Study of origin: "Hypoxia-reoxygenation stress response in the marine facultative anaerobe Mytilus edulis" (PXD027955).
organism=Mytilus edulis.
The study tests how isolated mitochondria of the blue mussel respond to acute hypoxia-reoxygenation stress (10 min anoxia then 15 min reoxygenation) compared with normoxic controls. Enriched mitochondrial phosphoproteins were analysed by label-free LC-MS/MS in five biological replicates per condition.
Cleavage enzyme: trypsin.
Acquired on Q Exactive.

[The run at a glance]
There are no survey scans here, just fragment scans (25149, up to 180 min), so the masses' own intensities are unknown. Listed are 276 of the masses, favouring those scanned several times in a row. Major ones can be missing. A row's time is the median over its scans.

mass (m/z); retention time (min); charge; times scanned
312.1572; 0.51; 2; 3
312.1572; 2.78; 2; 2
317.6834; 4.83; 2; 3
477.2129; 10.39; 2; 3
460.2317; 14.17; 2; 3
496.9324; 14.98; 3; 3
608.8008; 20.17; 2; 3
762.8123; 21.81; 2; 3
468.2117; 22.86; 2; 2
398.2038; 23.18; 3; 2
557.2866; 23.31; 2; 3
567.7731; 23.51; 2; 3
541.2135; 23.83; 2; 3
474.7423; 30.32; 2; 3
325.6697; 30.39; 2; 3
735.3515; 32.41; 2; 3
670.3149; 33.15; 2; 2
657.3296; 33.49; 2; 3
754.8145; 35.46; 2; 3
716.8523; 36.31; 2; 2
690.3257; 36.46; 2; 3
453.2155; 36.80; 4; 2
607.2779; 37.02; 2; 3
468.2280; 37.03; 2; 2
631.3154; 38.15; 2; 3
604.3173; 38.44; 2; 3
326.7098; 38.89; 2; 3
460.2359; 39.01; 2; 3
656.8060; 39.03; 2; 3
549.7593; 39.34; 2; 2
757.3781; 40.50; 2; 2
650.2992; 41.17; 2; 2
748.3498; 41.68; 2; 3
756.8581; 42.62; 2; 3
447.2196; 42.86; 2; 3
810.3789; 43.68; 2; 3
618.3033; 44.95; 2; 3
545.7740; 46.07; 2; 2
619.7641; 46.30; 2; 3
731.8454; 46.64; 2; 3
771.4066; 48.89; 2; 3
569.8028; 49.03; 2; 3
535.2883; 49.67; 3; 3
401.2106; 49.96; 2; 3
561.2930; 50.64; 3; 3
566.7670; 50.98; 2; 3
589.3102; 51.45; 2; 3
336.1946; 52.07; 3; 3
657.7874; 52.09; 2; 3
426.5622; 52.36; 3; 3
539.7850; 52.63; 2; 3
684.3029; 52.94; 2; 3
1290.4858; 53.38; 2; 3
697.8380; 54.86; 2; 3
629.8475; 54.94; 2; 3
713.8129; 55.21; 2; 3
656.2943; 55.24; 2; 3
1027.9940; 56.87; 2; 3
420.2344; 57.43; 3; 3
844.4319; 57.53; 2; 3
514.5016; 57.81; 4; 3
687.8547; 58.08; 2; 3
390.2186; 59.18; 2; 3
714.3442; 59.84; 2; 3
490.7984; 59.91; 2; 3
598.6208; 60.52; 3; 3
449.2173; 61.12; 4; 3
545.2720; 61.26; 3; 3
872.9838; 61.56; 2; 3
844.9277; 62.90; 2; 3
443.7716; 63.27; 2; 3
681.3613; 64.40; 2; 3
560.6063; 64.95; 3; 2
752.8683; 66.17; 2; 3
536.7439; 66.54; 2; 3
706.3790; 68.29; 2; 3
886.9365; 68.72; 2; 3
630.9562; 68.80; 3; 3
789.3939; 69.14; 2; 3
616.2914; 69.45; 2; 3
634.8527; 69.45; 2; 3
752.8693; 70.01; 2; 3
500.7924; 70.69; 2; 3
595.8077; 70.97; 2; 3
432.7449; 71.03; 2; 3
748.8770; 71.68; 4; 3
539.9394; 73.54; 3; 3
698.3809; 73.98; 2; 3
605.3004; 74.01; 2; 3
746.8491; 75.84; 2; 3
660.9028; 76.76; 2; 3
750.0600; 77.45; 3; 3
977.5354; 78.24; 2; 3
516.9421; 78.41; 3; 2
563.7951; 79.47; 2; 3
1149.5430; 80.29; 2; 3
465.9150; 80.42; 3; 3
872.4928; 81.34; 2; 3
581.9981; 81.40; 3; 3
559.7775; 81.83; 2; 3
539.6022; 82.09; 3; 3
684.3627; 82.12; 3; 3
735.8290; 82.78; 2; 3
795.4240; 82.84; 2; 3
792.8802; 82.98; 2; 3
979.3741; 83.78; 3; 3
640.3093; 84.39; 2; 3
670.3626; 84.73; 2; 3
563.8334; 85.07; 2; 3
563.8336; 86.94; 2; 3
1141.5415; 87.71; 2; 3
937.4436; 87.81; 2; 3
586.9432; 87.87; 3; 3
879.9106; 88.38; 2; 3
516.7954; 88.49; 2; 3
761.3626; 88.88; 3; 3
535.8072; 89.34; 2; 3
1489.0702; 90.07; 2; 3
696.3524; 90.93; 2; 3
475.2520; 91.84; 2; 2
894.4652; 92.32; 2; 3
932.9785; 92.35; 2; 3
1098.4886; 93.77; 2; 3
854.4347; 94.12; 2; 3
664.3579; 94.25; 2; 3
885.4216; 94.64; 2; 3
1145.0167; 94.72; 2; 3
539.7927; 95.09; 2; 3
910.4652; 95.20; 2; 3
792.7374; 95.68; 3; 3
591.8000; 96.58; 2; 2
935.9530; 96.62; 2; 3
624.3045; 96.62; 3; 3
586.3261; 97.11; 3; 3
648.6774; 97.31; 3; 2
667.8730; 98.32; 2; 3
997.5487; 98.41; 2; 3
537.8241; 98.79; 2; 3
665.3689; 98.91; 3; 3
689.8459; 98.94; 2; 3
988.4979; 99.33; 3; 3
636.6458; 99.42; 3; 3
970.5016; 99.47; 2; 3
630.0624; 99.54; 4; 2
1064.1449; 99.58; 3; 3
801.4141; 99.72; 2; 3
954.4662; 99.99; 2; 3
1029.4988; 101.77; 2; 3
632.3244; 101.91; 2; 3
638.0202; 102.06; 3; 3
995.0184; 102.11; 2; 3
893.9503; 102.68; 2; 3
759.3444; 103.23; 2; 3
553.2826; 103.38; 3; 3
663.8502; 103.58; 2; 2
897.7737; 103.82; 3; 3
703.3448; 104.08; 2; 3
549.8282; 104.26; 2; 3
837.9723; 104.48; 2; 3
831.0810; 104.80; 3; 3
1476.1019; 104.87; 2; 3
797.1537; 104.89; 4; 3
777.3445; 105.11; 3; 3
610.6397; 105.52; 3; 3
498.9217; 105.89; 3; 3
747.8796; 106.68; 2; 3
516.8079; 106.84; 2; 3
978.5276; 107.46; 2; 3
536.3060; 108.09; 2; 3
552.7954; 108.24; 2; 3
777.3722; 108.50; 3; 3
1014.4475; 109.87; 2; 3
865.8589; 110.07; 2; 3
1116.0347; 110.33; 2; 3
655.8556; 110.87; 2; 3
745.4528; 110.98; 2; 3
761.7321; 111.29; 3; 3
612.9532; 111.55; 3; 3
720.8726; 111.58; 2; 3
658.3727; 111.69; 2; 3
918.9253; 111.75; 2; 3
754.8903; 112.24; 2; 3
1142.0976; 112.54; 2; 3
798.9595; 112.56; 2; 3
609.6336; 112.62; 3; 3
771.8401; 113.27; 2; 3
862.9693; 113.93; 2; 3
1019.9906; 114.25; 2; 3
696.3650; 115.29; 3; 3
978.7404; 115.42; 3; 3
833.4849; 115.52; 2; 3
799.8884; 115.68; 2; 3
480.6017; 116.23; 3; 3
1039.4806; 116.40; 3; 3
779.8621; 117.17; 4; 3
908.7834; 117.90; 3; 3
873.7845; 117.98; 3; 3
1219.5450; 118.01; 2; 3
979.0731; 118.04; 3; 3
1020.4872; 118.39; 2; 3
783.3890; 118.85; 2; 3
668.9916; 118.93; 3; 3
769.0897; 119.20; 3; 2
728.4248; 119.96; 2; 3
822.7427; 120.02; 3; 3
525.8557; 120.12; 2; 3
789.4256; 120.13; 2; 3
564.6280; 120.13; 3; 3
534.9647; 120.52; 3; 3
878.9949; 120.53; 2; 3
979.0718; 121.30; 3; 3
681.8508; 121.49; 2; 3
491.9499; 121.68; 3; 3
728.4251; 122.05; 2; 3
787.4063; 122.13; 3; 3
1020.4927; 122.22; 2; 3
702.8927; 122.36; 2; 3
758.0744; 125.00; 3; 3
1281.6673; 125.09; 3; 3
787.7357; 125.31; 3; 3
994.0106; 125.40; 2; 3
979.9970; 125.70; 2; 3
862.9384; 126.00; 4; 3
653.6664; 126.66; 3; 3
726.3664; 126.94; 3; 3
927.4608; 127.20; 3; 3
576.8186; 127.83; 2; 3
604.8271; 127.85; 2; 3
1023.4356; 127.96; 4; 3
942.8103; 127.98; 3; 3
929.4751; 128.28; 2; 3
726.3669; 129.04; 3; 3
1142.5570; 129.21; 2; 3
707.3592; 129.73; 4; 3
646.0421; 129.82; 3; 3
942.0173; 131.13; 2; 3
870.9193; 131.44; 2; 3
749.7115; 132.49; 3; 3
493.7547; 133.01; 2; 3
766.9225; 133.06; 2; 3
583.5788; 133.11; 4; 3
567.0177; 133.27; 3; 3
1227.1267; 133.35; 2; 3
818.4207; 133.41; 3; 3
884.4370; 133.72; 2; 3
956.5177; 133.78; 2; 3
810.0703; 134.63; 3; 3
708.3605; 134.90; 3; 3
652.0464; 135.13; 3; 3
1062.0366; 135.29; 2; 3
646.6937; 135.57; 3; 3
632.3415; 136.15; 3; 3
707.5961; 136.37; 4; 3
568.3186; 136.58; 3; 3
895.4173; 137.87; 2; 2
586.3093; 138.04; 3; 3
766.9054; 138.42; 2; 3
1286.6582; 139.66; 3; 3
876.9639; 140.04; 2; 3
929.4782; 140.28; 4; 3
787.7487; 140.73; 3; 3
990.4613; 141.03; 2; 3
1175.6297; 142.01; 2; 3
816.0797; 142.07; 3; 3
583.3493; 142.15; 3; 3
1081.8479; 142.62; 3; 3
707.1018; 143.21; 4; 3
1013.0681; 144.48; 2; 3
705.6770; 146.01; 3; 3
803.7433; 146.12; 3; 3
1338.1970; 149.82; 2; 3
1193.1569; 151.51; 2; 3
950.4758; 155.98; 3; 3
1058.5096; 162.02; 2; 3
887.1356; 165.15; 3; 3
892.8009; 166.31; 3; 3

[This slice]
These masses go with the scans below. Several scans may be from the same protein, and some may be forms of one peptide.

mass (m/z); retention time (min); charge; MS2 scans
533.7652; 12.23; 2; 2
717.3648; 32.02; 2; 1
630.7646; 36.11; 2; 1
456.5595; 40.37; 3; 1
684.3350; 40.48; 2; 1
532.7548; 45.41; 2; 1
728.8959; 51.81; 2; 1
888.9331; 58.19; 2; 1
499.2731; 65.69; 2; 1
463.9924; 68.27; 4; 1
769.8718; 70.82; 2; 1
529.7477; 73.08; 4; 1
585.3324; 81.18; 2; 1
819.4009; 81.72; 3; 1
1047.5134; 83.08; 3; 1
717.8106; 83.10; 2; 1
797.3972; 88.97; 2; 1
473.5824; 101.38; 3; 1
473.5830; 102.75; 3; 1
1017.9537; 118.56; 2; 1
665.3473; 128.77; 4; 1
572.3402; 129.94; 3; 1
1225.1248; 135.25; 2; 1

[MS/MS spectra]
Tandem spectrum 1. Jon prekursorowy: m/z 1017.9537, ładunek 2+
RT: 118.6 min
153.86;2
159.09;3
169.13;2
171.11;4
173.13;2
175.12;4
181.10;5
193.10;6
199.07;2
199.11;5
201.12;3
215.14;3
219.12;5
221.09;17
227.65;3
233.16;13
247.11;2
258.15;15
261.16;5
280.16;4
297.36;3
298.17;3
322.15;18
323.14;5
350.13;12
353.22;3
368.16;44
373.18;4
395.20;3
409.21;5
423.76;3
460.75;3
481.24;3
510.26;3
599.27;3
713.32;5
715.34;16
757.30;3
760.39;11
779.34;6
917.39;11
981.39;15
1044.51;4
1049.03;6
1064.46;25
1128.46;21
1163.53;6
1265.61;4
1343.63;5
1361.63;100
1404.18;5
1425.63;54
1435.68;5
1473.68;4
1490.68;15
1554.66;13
Matched peaks:
ion	m/z
y_1	175.12
a_2	193.10
b_2	221.09
y_2-CH4SO	258.15
internal-PTV-H2O	280.16
internal-PTV	298.17
y_2	322.15
internal-FSD	350.13
b_3	368.16
b_4	481.24
y_12^2	713.32
y_6-CH4SO	715.34
y_6	779.34
y_8-CH4SO	917.39
y_8	981.39
y_9-CH4SO	1064.46
y_9	1128.46
y_10-CH4SO	1163.53
y_12-CH4SO	1361.63
y_12	1425.63
y_13-CH4SO	1490.68
y_13	1554.66
Best match: GYFIEPTVFSDVNEDM(+15.99)R (0.99)
From: Omega-crystallin (MEDL_55966, A0A8S3UK90)

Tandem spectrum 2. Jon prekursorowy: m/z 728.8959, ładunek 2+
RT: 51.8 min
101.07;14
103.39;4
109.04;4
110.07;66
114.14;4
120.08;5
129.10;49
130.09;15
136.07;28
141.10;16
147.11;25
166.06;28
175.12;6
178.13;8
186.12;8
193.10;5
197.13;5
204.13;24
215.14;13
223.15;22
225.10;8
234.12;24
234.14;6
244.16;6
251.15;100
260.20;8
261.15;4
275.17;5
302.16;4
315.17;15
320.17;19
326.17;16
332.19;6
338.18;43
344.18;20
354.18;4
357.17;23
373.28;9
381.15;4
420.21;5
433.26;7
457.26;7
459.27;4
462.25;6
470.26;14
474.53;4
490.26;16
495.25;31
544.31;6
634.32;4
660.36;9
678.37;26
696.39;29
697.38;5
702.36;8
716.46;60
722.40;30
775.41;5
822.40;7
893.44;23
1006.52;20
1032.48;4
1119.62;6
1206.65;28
Matched peaks:
ion	m/z
immonium Q	101.07
immonium H	110.07
y_1-H2O	129.10
y_1-NH3	130.09
immonium Y	136.07
y_1	147.11
y_2-H2O	186.12
y_2	204.13
a_2	223.15
internal-HS	225.10
b_2	251.15
y_3-NH3	315.17
b_3-H2O	320.17
y_3	332.19
b_3	338.18
b_4-H2O	433.26
y_4	495.25
y_6-NH3	634.32
y_8	822.40
y_9	893.44
y_10	1006.52
y_11	1119.62
y_12	1206.65
Best match: LHSILANGGVYQGK (0.99)
From: Beta-lactamase-related domain-containing protein (MEDL_13152, A0A8S3QUN7)

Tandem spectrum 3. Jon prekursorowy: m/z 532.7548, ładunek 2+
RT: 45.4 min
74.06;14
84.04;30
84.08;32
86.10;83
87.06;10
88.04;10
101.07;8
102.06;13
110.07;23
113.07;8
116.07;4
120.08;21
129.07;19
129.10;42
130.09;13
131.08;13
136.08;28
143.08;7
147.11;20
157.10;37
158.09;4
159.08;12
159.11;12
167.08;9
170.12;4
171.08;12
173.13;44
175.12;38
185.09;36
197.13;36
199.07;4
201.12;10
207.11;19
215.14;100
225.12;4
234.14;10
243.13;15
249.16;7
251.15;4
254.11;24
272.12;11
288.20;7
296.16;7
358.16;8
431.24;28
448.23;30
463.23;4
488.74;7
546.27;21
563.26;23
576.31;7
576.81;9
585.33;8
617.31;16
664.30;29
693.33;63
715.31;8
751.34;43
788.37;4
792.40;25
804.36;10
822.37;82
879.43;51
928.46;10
Matched peaks:
ion	m/z
immonium T	74.06
immonium E-H2O	84.04
immonium L/I	86.10
immonium D	88.04
a_1	102.06
y_1-NH3	158.09
y_1	175.12
a_2	215.14
b_2-H2O	225.12
b_2	243.13
y_2	288.20
b_3-H2O	296.16
y_3	448.23
y_4	563.26
y_5	664.30
y_6	751.34
y_7-H2O	804.36
y_7	822.37
Best match: EIASTDC(+57.02)LR (0.99)
From: Transmembrane protein 135 N-terminal domain-containing protein (MEDL_44303, A0A8S3TDJ6)

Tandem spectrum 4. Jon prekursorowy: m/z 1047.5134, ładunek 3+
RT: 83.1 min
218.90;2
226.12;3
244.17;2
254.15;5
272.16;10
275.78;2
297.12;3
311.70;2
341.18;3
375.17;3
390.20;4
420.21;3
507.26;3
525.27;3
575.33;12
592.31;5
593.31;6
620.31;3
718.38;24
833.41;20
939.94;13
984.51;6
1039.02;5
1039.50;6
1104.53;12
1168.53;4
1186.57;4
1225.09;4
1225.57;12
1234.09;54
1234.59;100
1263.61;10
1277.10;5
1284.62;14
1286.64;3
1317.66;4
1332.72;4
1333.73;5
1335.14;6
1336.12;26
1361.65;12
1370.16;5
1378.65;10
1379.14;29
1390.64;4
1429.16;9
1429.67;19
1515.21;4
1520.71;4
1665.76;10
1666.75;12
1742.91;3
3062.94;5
Matched peaks:
ion	m/z
internal-GLT-H2O	254.15
internal-GLT	272.16
internal-PYN	375.17
y_4	390.20
y_7	718.38
y_8	833.41
y_18^2	939.94
y_11	1168.53
y_23-H2O^2	1225.09
y_23-NH3^2	1225.57
y_23^2	1234.09
y_23^2 iso1	1234.59
y_24^2	1284.62
y_25^2	1335.14
y_26-NH3^2	1370.16
y_26^2	1378.65
y_26^2 iso1	1379.14
y_27^2	1429.16
y_27^2 iso1	1429.67
y_16	1665.76
y_16 iso1	1666.75
Best match: IGLTSTTPYNTLGRPQGSQGYDDNTISAGR (0.90)
From: CTNND2 (MEDL_69376, A0A8S3VNP9)

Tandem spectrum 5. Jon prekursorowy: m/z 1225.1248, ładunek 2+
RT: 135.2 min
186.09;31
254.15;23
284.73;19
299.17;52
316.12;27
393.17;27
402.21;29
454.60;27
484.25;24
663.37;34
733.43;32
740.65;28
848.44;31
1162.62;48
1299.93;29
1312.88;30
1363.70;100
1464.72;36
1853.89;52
Matched peaks:
ion	m/z
b_2	186.09
b_3	299.17
b_6	484.25
y_6	733.43
y_7	848.44
y_10	1162.62
y_13	1363.70
Best match: NAIAGGIFNDLGSGSNIDLC(+57.02)VITK (0.90)
From: proteasome endopeptidase complex (MEDL_21537, A0A8S3RG78)

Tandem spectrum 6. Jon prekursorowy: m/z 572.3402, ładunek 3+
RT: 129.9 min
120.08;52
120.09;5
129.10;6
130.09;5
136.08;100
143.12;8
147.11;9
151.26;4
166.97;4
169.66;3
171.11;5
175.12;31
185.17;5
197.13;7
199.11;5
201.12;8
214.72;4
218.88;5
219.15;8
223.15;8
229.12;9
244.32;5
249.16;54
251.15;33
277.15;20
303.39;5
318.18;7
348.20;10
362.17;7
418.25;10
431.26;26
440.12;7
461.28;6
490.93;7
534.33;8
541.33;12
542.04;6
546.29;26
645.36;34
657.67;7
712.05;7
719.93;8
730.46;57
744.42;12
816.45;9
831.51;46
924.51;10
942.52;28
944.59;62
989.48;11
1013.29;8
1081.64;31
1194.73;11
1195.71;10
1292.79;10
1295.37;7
Matched peaks:
ion	m/z
immonium F	120.08
immonium Y	136.08
internal-TP-CO	171.11
y_1	175.12
internal-PV	197.13
internal-TP	199.11
internal-IH-CO	223.15
a_2	249.16
internal-IH	251.15
b_2	277.15
internal-PIH	348.20
y_3-NH3	418.25
internal-PIHL	461.28
y_4	534.33
y_9^2	541.33
y_12^2	719.93
y_6	730.46
y_7	831.51
y_8	944.59
y_9	1081.64
y_10	1194.73
Best match: LYFPIHLTPVVIFR (0.99)
From: Transmembrane protein 135 N-terminal domain-containing protein (MEDL_44303, A0A8S3TDJ6)

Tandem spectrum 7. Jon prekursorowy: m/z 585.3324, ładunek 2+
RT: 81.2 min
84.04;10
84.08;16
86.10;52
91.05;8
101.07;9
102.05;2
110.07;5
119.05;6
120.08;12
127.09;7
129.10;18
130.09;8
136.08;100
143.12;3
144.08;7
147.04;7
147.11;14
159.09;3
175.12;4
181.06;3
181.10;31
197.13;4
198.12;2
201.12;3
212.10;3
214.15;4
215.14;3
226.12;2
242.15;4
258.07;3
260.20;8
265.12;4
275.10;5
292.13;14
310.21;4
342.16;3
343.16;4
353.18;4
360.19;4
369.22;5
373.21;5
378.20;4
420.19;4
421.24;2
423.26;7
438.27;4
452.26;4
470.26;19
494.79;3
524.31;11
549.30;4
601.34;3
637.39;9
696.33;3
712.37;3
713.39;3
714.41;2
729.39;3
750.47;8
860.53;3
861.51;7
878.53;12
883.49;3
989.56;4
Matched peaks:
ion	m/z
immonium Q-NH3	84.04
immonium K-NH3	84.08
immonium L/I	86.10
immonium Q	101.07
y_1-H2O	129.10
y_1-NH3	130.09
immonium Y	136.08
y_1	147.11
internal-LT-H2O	197.13
internal-QL-CO	214.15
internal-LT	215.14
internal-QL	242.15
y_2	260.20
internal-TY	265.12
b_2-NH3	275.10
b_2	292.13
internal-LTY-H2O	360.19
internal-LTY	378.20
b_3	420.19
y_3	423.26
y_8-H2O^2	494.79
y_4	524.31
y_5	637.39
b_6-H2O	729.39
y_6	750.47
y_7-NH3	861.51
y_7	878.53
y_8-NH3	989.56
Best match: YQQLLTYIK (0.99)
From: COP9 signalosome complex subunit 2 (MEDL_5349, A0A8S3Q247)

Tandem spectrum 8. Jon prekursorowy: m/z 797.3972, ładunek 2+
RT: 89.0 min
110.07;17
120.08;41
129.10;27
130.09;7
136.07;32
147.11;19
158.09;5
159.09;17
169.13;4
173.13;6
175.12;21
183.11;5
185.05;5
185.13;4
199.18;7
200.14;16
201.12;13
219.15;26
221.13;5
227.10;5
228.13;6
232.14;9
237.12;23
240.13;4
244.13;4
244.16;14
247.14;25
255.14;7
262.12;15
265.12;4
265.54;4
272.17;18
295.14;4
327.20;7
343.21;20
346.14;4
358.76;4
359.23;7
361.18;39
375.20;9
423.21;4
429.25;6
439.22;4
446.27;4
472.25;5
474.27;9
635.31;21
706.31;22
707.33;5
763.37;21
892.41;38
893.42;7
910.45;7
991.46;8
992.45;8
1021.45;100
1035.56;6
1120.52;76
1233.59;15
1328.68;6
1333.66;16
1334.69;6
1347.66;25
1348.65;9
Matched peaks:
ion	m/z
immonium F	120.08
immonium Y	136.07
y_1-NH3	158.09
y_1	175.12
internal-NL-CO	200.14
a_2	219.15
internal-NL	228.13
b_2	247.14
y_2-NH3	255.14
internal-FN	262.12
y_2	272.17
internal-NLV	327.20
y_3	343.21
b_3	361.18
internal-FNL	375.20
a_4	446.27
y_4	472.25
b_4	474.27
y_5	635.31
y_6	763.37
y_7	892.41
y_8	1021.45
y_9	1120.52
y_10	1233.59
Best match: VFNLVEEQYEAPR (0.99)
From: BAIAP3 (MEDL_2765, A0A8S3PVJ2)

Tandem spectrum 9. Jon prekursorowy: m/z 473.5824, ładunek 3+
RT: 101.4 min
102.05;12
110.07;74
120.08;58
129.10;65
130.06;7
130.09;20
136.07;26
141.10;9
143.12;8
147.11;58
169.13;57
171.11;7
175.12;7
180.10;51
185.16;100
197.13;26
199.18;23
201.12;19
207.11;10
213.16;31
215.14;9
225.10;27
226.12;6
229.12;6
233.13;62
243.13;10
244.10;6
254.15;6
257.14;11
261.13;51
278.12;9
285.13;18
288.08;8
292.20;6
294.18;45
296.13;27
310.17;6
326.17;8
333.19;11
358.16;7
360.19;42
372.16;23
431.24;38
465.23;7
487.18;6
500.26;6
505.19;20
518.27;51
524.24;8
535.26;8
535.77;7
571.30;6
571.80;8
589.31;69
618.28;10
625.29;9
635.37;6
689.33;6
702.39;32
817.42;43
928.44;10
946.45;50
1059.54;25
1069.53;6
Matched peaks:
ion	m/z
immonium E	102.05
immonium H	110.07
immonium F	120.08
y_1-H2O	129.10
y_1-NH3	130.09
y_1	147.11
a_2	185.16
internal-DL-CO	201.12
b_2	213.16
internal-LE-CO	215.14
internal-SH	225.10
internal-DL	229.12
internal-IM(+15.99)-CO	233.13
internal-LE	243.13
internal-HF-CO	257.14
internal-IM(+15.99)	261.13
internal-ASH-H2O	278.12
internal-HF	285.13
y_2	294.18
internal-ASH	296.13
internal-LED	358.16
b_3	360.19
internal-SHF	372.16
y_3	431.24
y_8-NH3^2	465.23
y_4-H2O	500.26
internal-M(+15.99)LED	505.19
y_4	518.27
y_5-H2O	571.30
y_5	589.31
y_6	702.39
y_7	817.42
y_8-H2O	928.44
y_8	946.45
y_9	1059.54
Best match: VIM(+15.99)LEDLASHFK (0.99)
From: DDRGK domain-containing protein 1 (MEDL_63397, A0A8S3VA47)

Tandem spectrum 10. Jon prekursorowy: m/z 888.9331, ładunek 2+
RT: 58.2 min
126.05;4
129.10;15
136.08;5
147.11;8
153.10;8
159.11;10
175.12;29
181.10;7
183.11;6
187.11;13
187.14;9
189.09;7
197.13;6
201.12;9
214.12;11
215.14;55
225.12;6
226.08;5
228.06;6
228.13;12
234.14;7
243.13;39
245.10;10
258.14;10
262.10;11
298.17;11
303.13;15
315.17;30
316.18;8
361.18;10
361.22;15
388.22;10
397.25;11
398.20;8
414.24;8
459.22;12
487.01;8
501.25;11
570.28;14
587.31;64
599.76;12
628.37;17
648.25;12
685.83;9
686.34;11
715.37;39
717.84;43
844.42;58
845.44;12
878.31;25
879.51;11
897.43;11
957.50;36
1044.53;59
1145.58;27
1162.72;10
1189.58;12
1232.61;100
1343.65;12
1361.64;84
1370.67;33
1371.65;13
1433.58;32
Matched peaks:
ion	m/z
internal-SV-CO	159.11
y_1	175.12
internal-SI-H2O	183.11
internal-SV	187.11
b_2	189.09
internal-SI	201.12
internal-IE-CO	215.14
internal-IE-H2O	225.12
internal-NI	228.13
internal-IE	243.13
b_3	303.13
internal-SNI	315.17
y_3	361.22
b_4-H2O	398.20
y_5-NH3	570.28
y_5	587.31
y_6	715.37
y_7	844.42
y_8	957.50
y_9	1044.53
y_10	1145.58
y_11	1232.61
y_12-H2O	1343.65
y_12	1361.64
Best match: TSNIESTSIEQPESVR (0.99)
From: Protein phosphatase 1 regulatory subunit 12B (MEDL_56073, A0A8S3UDT0)

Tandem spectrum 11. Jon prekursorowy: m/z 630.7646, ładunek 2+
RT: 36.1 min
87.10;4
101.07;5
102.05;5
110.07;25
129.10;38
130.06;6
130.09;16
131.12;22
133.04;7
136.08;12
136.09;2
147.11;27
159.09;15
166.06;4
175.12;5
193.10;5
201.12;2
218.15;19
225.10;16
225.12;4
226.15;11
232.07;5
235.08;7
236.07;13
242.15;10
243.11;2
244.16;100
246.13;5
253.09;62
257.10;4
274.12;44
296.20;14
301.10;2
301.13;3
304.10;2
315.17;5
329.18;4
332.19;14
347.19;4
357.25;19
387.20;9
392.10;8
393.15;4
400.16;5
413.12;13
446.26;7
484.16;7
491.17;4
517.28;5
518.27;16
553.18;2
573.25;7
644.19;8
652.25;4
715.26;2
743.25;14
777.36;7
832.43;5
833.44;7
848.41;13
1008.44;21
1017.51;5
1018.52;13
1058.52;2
Matched peaks:
ion	m/z
immonium H	110.07
y_1-H2O	129.10
y_1-NH3	130.09
immonium C(cam)	133.04
y_1	147.11
immonium W	159.09
y_2-NH3	201.12
y_2	218.15
a_2	225.10
internal-C(+57.02)A	232.07
b_2-H2O	235.08
b_2	253.09
internal-WN	301.13
y_3-NH3	315.17
y_3	332.19
internal-C(+57.02)AC(+57.02)	392.10
b_3	413.12
b_4	484.16
internal-C(+57.02)AC(+57.02)V	491.17
y_4	518.27
y_9^2	573.25
b_5	644.19
a_6	715.26
b_6	743.25
y_7	848.41
y_8	1008.44
Best match: DHC(+57.02)AC(+57.02)VWNAK (0.99)
From: PREB (MEDL_9199, A0A8S3QFF7)

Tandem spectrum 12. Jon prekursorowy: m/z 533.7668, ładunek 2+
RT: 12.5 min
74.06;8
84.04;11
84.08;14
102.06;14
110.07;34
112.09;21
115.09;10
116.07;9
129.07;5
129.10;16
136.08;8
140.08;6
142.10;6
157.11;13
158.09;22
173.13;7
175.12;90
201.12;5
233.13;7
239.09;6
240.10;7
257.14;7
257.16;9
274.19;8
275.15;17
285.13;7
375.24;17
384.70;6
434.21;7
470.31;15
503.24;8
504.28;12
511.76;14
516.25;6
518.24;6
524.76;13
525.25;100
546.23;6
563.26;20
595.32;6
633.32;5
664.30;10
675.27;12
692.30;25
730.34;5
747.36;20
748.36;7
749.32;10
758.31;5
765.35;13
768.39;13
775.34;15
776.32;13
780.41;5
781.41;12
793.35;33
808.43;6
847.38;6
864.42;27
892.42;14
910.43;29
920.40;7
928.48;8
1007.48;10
Matched peaks:
ion	m/z
immonium T	74.06
immonium E-H2O	84.04
immonium E	102.06
immonium R-NH3	112.09
immonium Y	136.08
y_1-H2O	157.11
y_1-NH3	158.09
internal-TV-CO	173.13
y_1	175.12
internal-TV	201.12
y_2-NH3	257.16
y_2	274.19
y_3	375.24
b_3	434.21
p-H2O^2	524.76
p-NH3^2	525.25
b_4-NH3	546.23
b_4	563.26
y_5	633.32
a_5	664.30
b_5-NH3	675.27
b_5	692.30
y_6-NH3	730.34
y_6	747.36
a_6	765.35
b_6-H2O	775.34
b_6-NH3	776.32
b_6	793.35
a_7	864.42
b_7	892.42
y_7	910.43
Best match: RYNEETVR (0.99)
From: Tetraspanin (MEDL_65061, A0A8S3V7D8)

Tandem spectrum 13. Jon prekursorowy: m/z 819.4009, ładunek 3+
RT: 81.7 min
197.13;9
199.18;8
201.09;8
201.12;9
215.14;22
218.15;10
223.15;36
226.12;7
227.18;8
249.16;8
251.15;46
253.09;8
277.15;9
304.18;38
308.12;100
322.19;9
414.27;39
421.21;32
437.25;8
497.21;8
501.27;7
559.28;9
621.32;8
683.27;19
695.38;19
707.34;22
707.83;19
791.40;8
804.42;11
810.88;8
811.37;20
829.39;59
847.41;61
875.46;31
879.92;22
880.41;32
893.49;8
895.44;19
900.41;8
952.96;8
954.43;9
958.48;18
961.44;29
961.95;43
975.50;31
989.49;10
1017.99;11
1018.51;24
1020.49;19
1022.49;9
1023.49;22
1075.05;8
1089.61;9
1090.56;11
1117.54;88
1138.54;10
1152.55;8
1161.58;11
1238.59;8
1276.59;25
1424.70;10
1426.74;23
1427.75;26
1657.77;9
Matched peaks:
ion	m/z
b_3	308.12
b_4	421.21
internal-PFHD	497.21
y_6	621.32
internal-PFHDAD	683.27
y_13^2	707.34
y_15^2	829.39
y_8	847.41
y_16^2	879.92
y_16^2 iso1	880.41
b_8	895.44
y_9-NH3	958.48
y_17^2	961.44
y_17^2 iso1	961.95
y_9	975.50
y_18^2	1017.99
y_10	1090.56
y_11	1161.58
y_12	1276.59
y_15	1657.77
Best match: SGYLIYTPFHDADKPETNTGTK picked at isotope +1 (0.99)
From: Presenilin (MEDL_37426, A0A8S3STJ9)

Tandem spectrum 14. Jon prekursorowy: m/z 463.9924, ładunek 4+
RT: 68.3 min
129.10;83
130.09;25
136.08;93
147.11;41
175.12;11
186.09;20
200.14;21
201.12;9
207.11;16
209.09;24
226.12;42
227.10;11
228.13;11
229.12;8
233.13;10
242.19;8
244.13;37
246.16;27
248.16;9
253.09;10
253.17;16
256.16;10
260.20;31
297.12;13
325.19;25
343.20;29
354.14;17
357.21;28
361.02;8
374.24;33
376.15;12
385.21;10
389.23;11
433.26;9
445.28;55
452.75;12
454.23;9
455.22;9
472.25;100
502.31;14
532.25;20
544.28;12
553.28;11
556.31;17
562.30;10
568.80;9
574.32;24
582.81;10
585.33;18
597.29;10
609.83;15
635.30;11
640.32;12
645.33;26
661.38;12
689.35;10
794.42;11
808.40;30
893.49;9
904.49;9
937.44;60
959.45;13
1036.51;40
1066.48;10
Matched peaks:
ion	m/z
y_1-H2O	129.10
y_1-NH3	130.09
immonium Y	136.08
y_1	147.11
internal-AN	186.09
internal-NL-CO	200.14
b_2-H2O	226.12
b_2-NH3	227.10
internal-NL	228.13
y_2-H2O	242.19
b_2	244.13
y_2	260.20
b_3-H2O	325.19
b_3	343.20
y_3-NH3	357.21
y_3	374.24
internal-PYD	376.15
internal-YLR	433.26
y_4	445.28
b_7^2	452.75
b_4-H2O	454.23
internal-RPYD	532.25
y_9-H2O^2	544.28
y_9^2	553.28
y_5-H2O	556.31
internal-EYLR	562.30
y_5	574.32
b_9^2	582.81
y_10^2	609.83
b_5	635.30
b_10^2	640.32
y_6	689.35
b_7	904.49
Best match: DKVEYLRPYDEANLK (0.99)
From: proteasome endopeptidase complex (MEDL_21537, A0A8S3RG78)

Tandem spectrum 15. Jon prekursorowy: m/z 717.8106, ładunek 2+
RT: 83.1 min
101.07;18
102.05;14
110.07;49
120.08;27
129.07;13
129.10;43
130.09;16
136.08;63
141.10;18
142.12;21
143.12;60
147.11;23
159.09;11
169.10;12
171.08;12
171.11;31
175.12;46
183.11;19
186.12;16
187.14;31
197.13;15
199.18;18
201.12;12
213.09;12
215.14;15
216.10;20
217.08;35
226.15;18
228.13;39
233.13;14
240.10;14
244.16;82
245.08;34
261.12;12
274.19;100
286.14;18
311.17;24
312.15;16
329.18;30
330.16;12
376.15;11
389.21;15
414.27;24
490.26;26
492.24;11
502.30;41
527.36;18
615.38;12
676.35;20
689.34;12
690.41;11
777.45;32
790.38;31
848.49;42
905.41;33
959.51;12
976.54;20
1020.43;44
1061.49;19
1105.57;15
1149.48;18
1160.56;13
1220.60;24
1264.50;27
Matched peaks:
ion	m/z
immonium E	102.05
a_2	143.12
immonium W	159.09
b_2	171.11
y_1	175.12
y_2	274.19
b_3	286.14
y_3	389.21
y_4	490.26
y_5	676.35
y_6	790.38
y_7	905.41
y_8	1020.43
y_9	1149.48
y_10	1264.50
Best match: GLDEDDNWTDVR (0.99)
From: BAIAP3 (MEDL_2765, A0A8S3PVJ2)

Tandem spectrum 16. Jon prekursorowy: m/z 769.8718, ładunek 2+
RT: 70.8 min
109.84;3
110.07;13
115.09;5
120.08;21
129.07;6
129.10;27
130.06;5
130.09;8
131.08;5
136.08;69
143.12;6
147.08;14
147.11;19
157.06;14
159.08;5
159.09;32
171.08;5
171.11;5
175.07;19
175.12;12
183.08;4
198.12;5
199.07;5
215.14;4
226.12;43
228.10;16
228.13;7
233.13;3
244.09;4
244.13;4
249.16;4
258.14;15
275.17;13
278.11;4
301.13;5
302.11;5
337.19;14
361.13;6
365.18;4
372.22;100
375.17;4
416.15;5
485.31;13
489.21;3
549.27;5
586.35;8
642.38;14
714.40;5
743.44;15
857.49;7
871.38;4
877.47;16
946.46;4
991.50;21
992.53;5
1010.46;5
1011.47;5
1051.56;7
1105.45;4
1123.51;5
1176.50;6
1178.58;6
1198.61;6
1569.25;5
Matched peaks:
ion	m/z
y_1-H2O	129.10
y_1-NH3	130.09
immonium Y	136.08
a_2	147.08
y_1	147.11
b_2-H2O	157.06
immonium W	159.09
b_2	175.07
internal-PQ-CO	198.12
internal-TL	215.14
internal-PQ	226.12
b_3-H2O	228.10
y_2-NH3	258.14
y_2	275.17
internal-NY	278.11
internal-WN	301.13
b_4	361.13
y_3	372.22
y_4	485.31
y_5	586.35
y_6	714.40
y_7	877.47
y_8	991.50
Best match: SSADWNYQTLPQK picked at isotope +1 (0.99)
From: Glucose dehydrogenase [FAD, quinone] (MEDL_57359, A0A8S3UGD7)

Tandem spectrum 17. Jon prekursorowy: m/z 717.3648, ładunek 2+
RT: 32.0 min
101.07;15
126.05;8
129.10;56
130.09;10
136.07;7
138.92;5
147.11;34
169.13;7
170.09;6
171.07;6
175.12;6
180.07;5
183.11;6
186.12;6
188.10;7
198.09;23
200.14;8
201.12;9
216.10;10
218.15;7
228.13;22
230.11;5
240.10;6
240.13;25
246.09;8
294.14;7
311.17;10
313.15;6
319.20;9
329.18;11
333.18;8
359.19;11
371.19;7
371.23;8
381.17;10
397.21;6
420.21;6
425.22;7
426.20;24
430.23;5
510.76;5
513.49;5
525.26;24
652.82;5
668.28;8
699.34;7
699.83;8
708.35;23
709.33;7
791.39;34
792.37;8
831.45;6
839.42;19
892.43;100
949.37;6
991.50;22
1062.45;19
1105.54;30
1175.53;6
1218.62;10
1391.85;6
Matched peaks:
ion	m/z
a_1	101.07
y_1-H2O	129.10
y_1-NH3	130.09
y_1	147.11
a_2	188.10
b_2-H2O	198.09
y_2-H2O	200.14
y_2-NH3	201.12
b_2	216.10
y_2	218.15
internal-LN	228.13
internal-QT	230.11
b_3-H2O	311.17
y_3	319.20
b_3	329.18
b_4-H2O	425.22
b_4-NH3	426.20
y_4-NH3	430.23
b_5-NH3	525.26
p-H2O^2	708.35
y_7	791.39
y_8	892.43
y_9	991.50
y_10	1105.54
y_11	1218.62
Best match: QSLNVTSEQQTAK (0.99)
From: F-actin-capping protein subunit alpha (MEDL_67279, A0A8S3VLQ5)

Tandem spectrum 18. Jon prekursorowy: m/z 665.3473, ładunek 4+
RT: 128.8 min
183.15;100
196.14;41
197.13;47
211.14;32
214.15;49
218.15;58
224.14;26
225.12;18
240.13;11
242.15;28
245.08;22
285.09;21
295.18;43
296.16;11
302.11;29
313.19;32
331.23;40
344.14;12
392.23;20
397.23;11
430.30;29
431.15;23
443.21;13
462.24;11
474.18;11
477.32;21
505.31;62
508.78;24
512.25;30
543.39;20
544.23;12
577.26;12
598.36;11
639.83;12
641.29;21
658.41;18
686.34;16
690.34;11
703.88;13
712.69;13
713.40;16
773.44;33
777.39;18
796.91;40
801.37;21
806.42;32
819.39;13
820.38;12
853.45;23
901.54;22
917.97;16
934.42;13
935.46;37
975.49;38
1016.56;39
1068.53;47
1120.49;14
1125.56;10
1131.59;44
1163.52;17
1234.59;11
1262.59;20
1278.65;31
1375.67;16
Matched peaks: -
Best match: no peptide assigned
Some peaks fit a peptide that may have been co-isolated: QLAPIWDELGEKFNDKDDIVIAK (4+, m/z 665.10): y_2 218.15, b_2 242.15, b_3 313.19, y_3 331.23, y_4 430.30, y_5 543.39, y_6 658.41, y_7 773.44, y_8 901.54, y_9 1016.56

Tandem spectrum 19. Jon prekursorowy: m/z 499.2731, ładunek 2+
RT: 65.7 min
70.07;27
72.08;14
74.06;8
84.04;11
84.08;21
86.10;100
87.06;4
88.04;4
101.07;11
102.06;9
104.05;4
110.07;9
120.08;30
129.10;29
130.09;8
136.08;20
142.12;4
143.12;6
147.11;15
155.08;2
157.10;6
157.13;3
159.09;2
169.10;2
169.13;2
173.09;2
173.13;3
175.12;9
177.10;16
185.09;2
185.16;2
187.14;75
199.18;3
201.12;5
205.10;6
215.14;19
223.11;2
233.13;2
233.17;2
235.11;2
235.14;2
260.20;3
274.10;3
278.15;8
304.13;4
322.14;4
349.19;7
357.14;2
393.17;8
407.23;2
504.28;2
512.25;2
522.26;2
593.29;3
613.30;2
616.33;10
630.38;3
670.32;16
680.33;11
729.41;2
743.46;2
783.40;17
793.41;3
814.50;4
Matched peaks:
ion	m/z
a_1	74.06
immonium K-NH3	84.08
immonium L/I	86.10
immonium M	104.05
y_1-H2O	129.10
y_1-NH3	130.09
immonium Y	136.08
y_1	147.11
a_2	187.14
b_2	215.14
internal-YA	235.11
y_2	278.15
internal-GTY-H2O	304.13
internal-GTY	322.14
y_3	349.19
internal-GTYA	393.17
y_4	512.25
y_5	613.30
y_6	670.32
y_7	783.40
Best match: TLIGTYAMK (0.99)
From: CTNND2 (MEDL_69376, A0A8S3VNP9)

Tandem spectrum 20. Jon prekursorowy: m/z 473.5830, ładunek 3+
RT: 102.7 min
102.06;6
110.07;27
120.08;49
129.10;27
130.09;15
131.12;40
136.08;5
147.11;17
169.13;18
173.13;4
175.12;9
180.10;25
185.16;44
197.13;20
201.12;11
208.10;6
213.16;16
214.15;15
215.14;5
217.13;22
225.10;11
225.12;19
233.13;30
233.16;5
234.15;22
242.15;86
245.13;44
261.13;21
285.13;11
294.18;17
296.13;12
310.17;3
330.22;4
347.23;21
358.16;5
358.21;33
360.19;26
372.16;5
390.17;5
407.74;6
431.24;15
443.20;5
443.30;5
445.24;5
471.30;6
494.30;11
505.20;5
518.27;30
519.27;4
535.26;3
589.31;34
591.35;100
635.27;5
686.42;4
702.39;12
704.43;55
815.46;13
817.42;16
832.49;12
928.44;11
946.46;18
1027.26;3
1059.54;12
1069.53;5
The same precursor as scan 9. The peaks in common include scan 9's y_2, y_3, y_4, y_5, y_6, y_7, y_8 and y_9.
Matched peaks:
ion	m/z
immonium E	102.06
immonium H	110.07
immonium F	120.08
y_1-H2O	129.10
y_1-NH3	130.09
y_1	147.11
a_2	185.16
b_2	213.16
y_2	294.18
internal-ASH	296.13
b_3	360.19
internal-SHF	372.16
internal-M(+15.99)LE	390.17
y_3	431.24
internal-ASHF	443.20
y_4	518.27
y_5	589.31
y_6	702.39
y_7	817.42
y_8-H2O	928.44
y_8	946.46
y_9	1059.54
Best match: VIM(+15.99)LEDLASHFK (0.99)
From: DDRGK domain-containing protein 1 (MEDL_63397, A0A8S3VA47)

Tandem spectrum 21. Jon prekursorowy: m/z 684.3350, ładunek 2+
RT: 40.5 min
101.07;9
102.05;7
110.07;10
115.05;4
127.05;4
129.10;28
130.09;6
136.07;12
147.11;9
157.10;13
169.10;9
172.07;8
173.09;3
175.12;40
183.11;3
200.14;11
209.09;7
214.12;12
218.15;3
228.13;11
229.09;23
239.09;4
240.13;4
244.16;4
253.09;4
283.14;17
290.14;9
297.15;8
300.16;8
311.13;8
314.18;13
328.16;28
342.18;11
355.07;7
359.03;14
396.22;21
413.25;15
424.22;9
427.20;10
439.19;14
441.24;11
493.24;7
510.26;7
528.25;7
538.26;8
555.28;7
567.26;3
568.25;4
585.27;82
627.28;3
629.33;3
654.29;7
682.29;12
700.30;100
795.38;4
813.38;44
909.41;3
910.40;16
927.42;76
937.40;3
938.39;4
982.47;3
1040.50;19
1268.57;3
Matched peaks:
ion	m/z
y_1-H2O	129.10
y_1-NH3	130.09
y_1	147.11
b_2	229.09
a_3	300.16
b_3-NH3	311.13
b_3	328.16
a_4	413.25
b_4-NH3	424.22
b_4	441.24
b_5-H2O	510.26
y_8-H2O	909.41
y_8-NH3	910.40
y_8	927.42
y_9	1040.50
Best match: NNVISM(+15.99)VKDGM(+15.99)K (0.90)
From: C2H2-type domain-containing protein (MEDL_4351, A0A8S3PYV3)

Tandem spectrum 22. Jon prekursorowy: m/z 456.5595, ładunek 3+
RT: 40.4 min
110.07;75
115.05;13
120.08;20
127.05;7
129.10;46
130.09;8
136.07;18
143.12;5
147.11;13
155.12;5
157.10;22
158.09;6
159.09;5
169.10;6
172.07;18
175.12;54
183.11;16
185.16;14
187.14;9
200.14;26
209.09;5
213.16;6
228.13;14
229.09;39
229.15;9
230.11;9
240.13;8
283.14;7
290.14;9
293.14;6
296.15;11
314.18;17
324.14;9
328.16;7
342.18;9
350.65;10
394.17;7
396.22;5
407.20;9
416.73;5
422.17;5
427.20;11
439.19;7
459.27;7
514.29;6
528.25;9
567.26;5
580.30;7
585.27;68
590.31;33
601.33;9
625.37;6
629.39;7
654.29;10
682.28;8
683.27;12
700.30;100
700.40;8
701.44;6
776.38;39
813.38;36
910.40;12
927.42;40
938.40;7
The same neutral mass as scan 21, in a different charge state and at about the same time. Recurring here: scan 21's b_2, b_3, y_1 and y_8.
Matched peaks:
ion	m/z
y_1-H2O	129.10
y_1-NH3	130.09
y_1	147.11
b_2	229.09
b_3	328.16
y_8-NH3	910.40
y_8	927.42
Best match: NNVISM(+15.99)VKDGM(+15.99)K (0.90)
From: C2H2-type domain-containing protein (MEDL_4351, A0A8S3PYV3)

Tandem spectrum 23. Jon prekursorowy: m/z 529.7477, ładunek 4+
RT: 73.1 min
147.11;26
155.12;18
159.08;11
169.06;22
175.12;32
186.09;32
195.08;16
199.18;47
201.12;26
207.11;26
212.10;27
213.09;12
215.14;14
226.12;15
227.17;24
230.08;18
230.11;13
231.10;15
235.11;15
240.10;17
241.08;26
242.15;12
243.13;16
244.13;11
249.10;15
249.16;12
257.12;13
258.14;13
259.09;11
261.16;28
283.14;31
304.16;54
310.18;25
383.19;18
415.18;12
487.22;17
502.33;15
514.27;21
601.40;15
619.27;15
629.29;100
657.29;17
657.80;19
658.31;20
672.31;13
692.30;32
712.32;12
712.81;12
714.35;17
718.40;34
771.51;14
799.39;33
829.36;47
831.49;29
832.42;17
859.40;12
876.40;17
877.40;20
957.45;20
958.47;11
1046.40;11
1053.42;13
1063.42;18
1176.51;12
Matched peaks:
ion	m/z
y_1	147.11
b_2-NH3	169.06
b_2	186.09
b_3-NH3	240.10
y_2-NH3	244.13
b_3	257.12
y_2	261.16
y_5	619.27
y_10^2	657.29
b_12-NH3^2	672.31
y_11-H2O^2	712.32
y_11-NH3^2	712.81
y_8-NH3	1046.40
y_8	1063.42
y_9	1176.51
Best match: ANAAAYLQHIC(+57.02)FHNEDNK (0.99)
From: CTNND2 (MEDL_69376, A0A8S3VNP9)

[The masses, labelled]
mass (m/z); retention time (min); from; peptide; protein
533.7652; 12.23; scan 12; RYNEETVR; Tetraspanin (A0A8S3V7D8)
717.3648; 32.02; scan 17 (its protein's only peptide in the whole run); QSLNVTSEQQTAK; F-actin-capping protein subunit alpha (A0A8S3VLQ5) (rests on one peptide)
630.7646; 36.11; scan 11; DHC(+57.02)AC(+57.02)VWNAK; PREB (A0A8S3QFF7)
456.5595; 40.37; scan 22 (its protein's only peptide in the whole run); NNVISM(+15.99)VKDGM(+15.99)K; C2H2-type domain-containing protein (A0A8S3PYV3) (rests on one peptide)
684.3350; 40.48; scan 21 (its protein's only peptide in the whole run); NNVISM(+15.99)VKDGM(+15.99)K; C2H2-type domain-containing protein (A0A8S3PYV3) (rests on one peptide)
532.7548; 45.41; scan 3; EIASTDC(+57.02)LR; Transmembrane protein 135 N-terminal domain-containing protein (A0A8S3TDJ6)
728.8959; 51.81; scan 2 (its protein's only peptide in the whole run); LHSILANGGVYQGK; Beta-lactamase-related domain-containing protein (A0A8S3QUN7) (rests on one peptide)
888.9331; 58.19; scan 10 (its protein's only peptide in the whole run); TSNIESTSIEQPESVR; Protein phosphatase 1 regulatory subunit 12B (A0A8S3UDT0) (rests on one peptide)
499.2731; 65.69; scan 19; TLIGTYAMK; CTNND2 (A0A8S3VNP9)
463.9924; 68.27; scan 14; DKVEYLRPYDEANLK; proteasome endopeptidase complex (A0A8S3RG78)
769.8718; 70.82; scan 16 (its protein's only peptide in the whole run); SSADWNYQTLPQK picked at isotope +1; Glucose dehydrogenase [FAD, quinone] (A0A8S3UGD7) (rests on one peptide)
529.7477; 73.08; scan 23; ANAAAYLQHIC(+57.02)FHNEDNK; CTNND2 (A0A8S3VNP9)
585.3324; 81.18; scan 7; YQQLLTYIK; COP9 signalosome complex subunit 2 (A0A8S3Q247)
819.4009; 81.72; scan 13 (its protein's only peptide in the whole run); SGYLIYTPFHDADKPETNTGTK picked at isotope +1; Presenilin (A0A8S3STJ9) (rests on one peptide)
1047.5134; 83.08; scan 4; IGLTSTTPYNTLGRPQGSQGYDDNTISAGR; CTNND2 (A0A8S3VNP9)
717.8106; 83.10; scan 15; GLDEDDNWTDVR; BAIAP3 (A0A8S3PVJ2)
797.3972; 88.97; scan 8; VFNLVEEQYEAPR; BAIAP3 (A0A8S3PVJ2)
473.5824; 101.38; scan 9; VIM(+15.99)LEDLASHFK; DDRGK domain-containing protein 1 (A0A8S3VA47)
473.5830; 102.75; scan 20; VIM(+15.99)LEDLASHFK; DDRGK domain-containing protein 1 (A0A8S3VA47)
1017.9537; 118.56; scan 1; GYFIEPTVFSDVNEDM(+15.99)R; Omega-crystallin (A0A8S3UK90)
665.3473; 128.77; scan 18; unassigned; -
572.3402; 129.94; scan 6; LYFPIHLTPVVIFR; Transmembrane protein 135 N-terminal domain-containing protein (A0A8S3TDJ6)
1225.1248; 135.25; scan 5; NAIAGGIFNDLGSGSNIDLC(+57.02)VITK; proteasome endopeptidase complex (A0A8S3RG78)

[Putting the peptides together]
- Scans 3 and 6: 2 peptides of Transmembrane protein 135 N-terminal domain-containing protein (MEDL_44303, A0A8S3TDJ6). These scans cover residues 61-69 and 235-248 of its 409 residues.
- Scans 4, 19 and 23: 3 peptides of CTNND2 (MEDL_69376, A0A8S3VNP9). These scans cover residues 60-77, 432-440 and 520-549 of its 690 residues.
- Scans 5 and 14: 2 peptides of proteasome endopeptidase complex (MEDL_21537, A0A8S3RG78). These scans cover residues 194-232 of its 272 residues.
- Scans 8 and 15: 2 peptides of BAIAP3 (MEDL_2765, A0A8S3PVJ2). These scans cover residues 37-49 and 382-393 of its 1208 residues.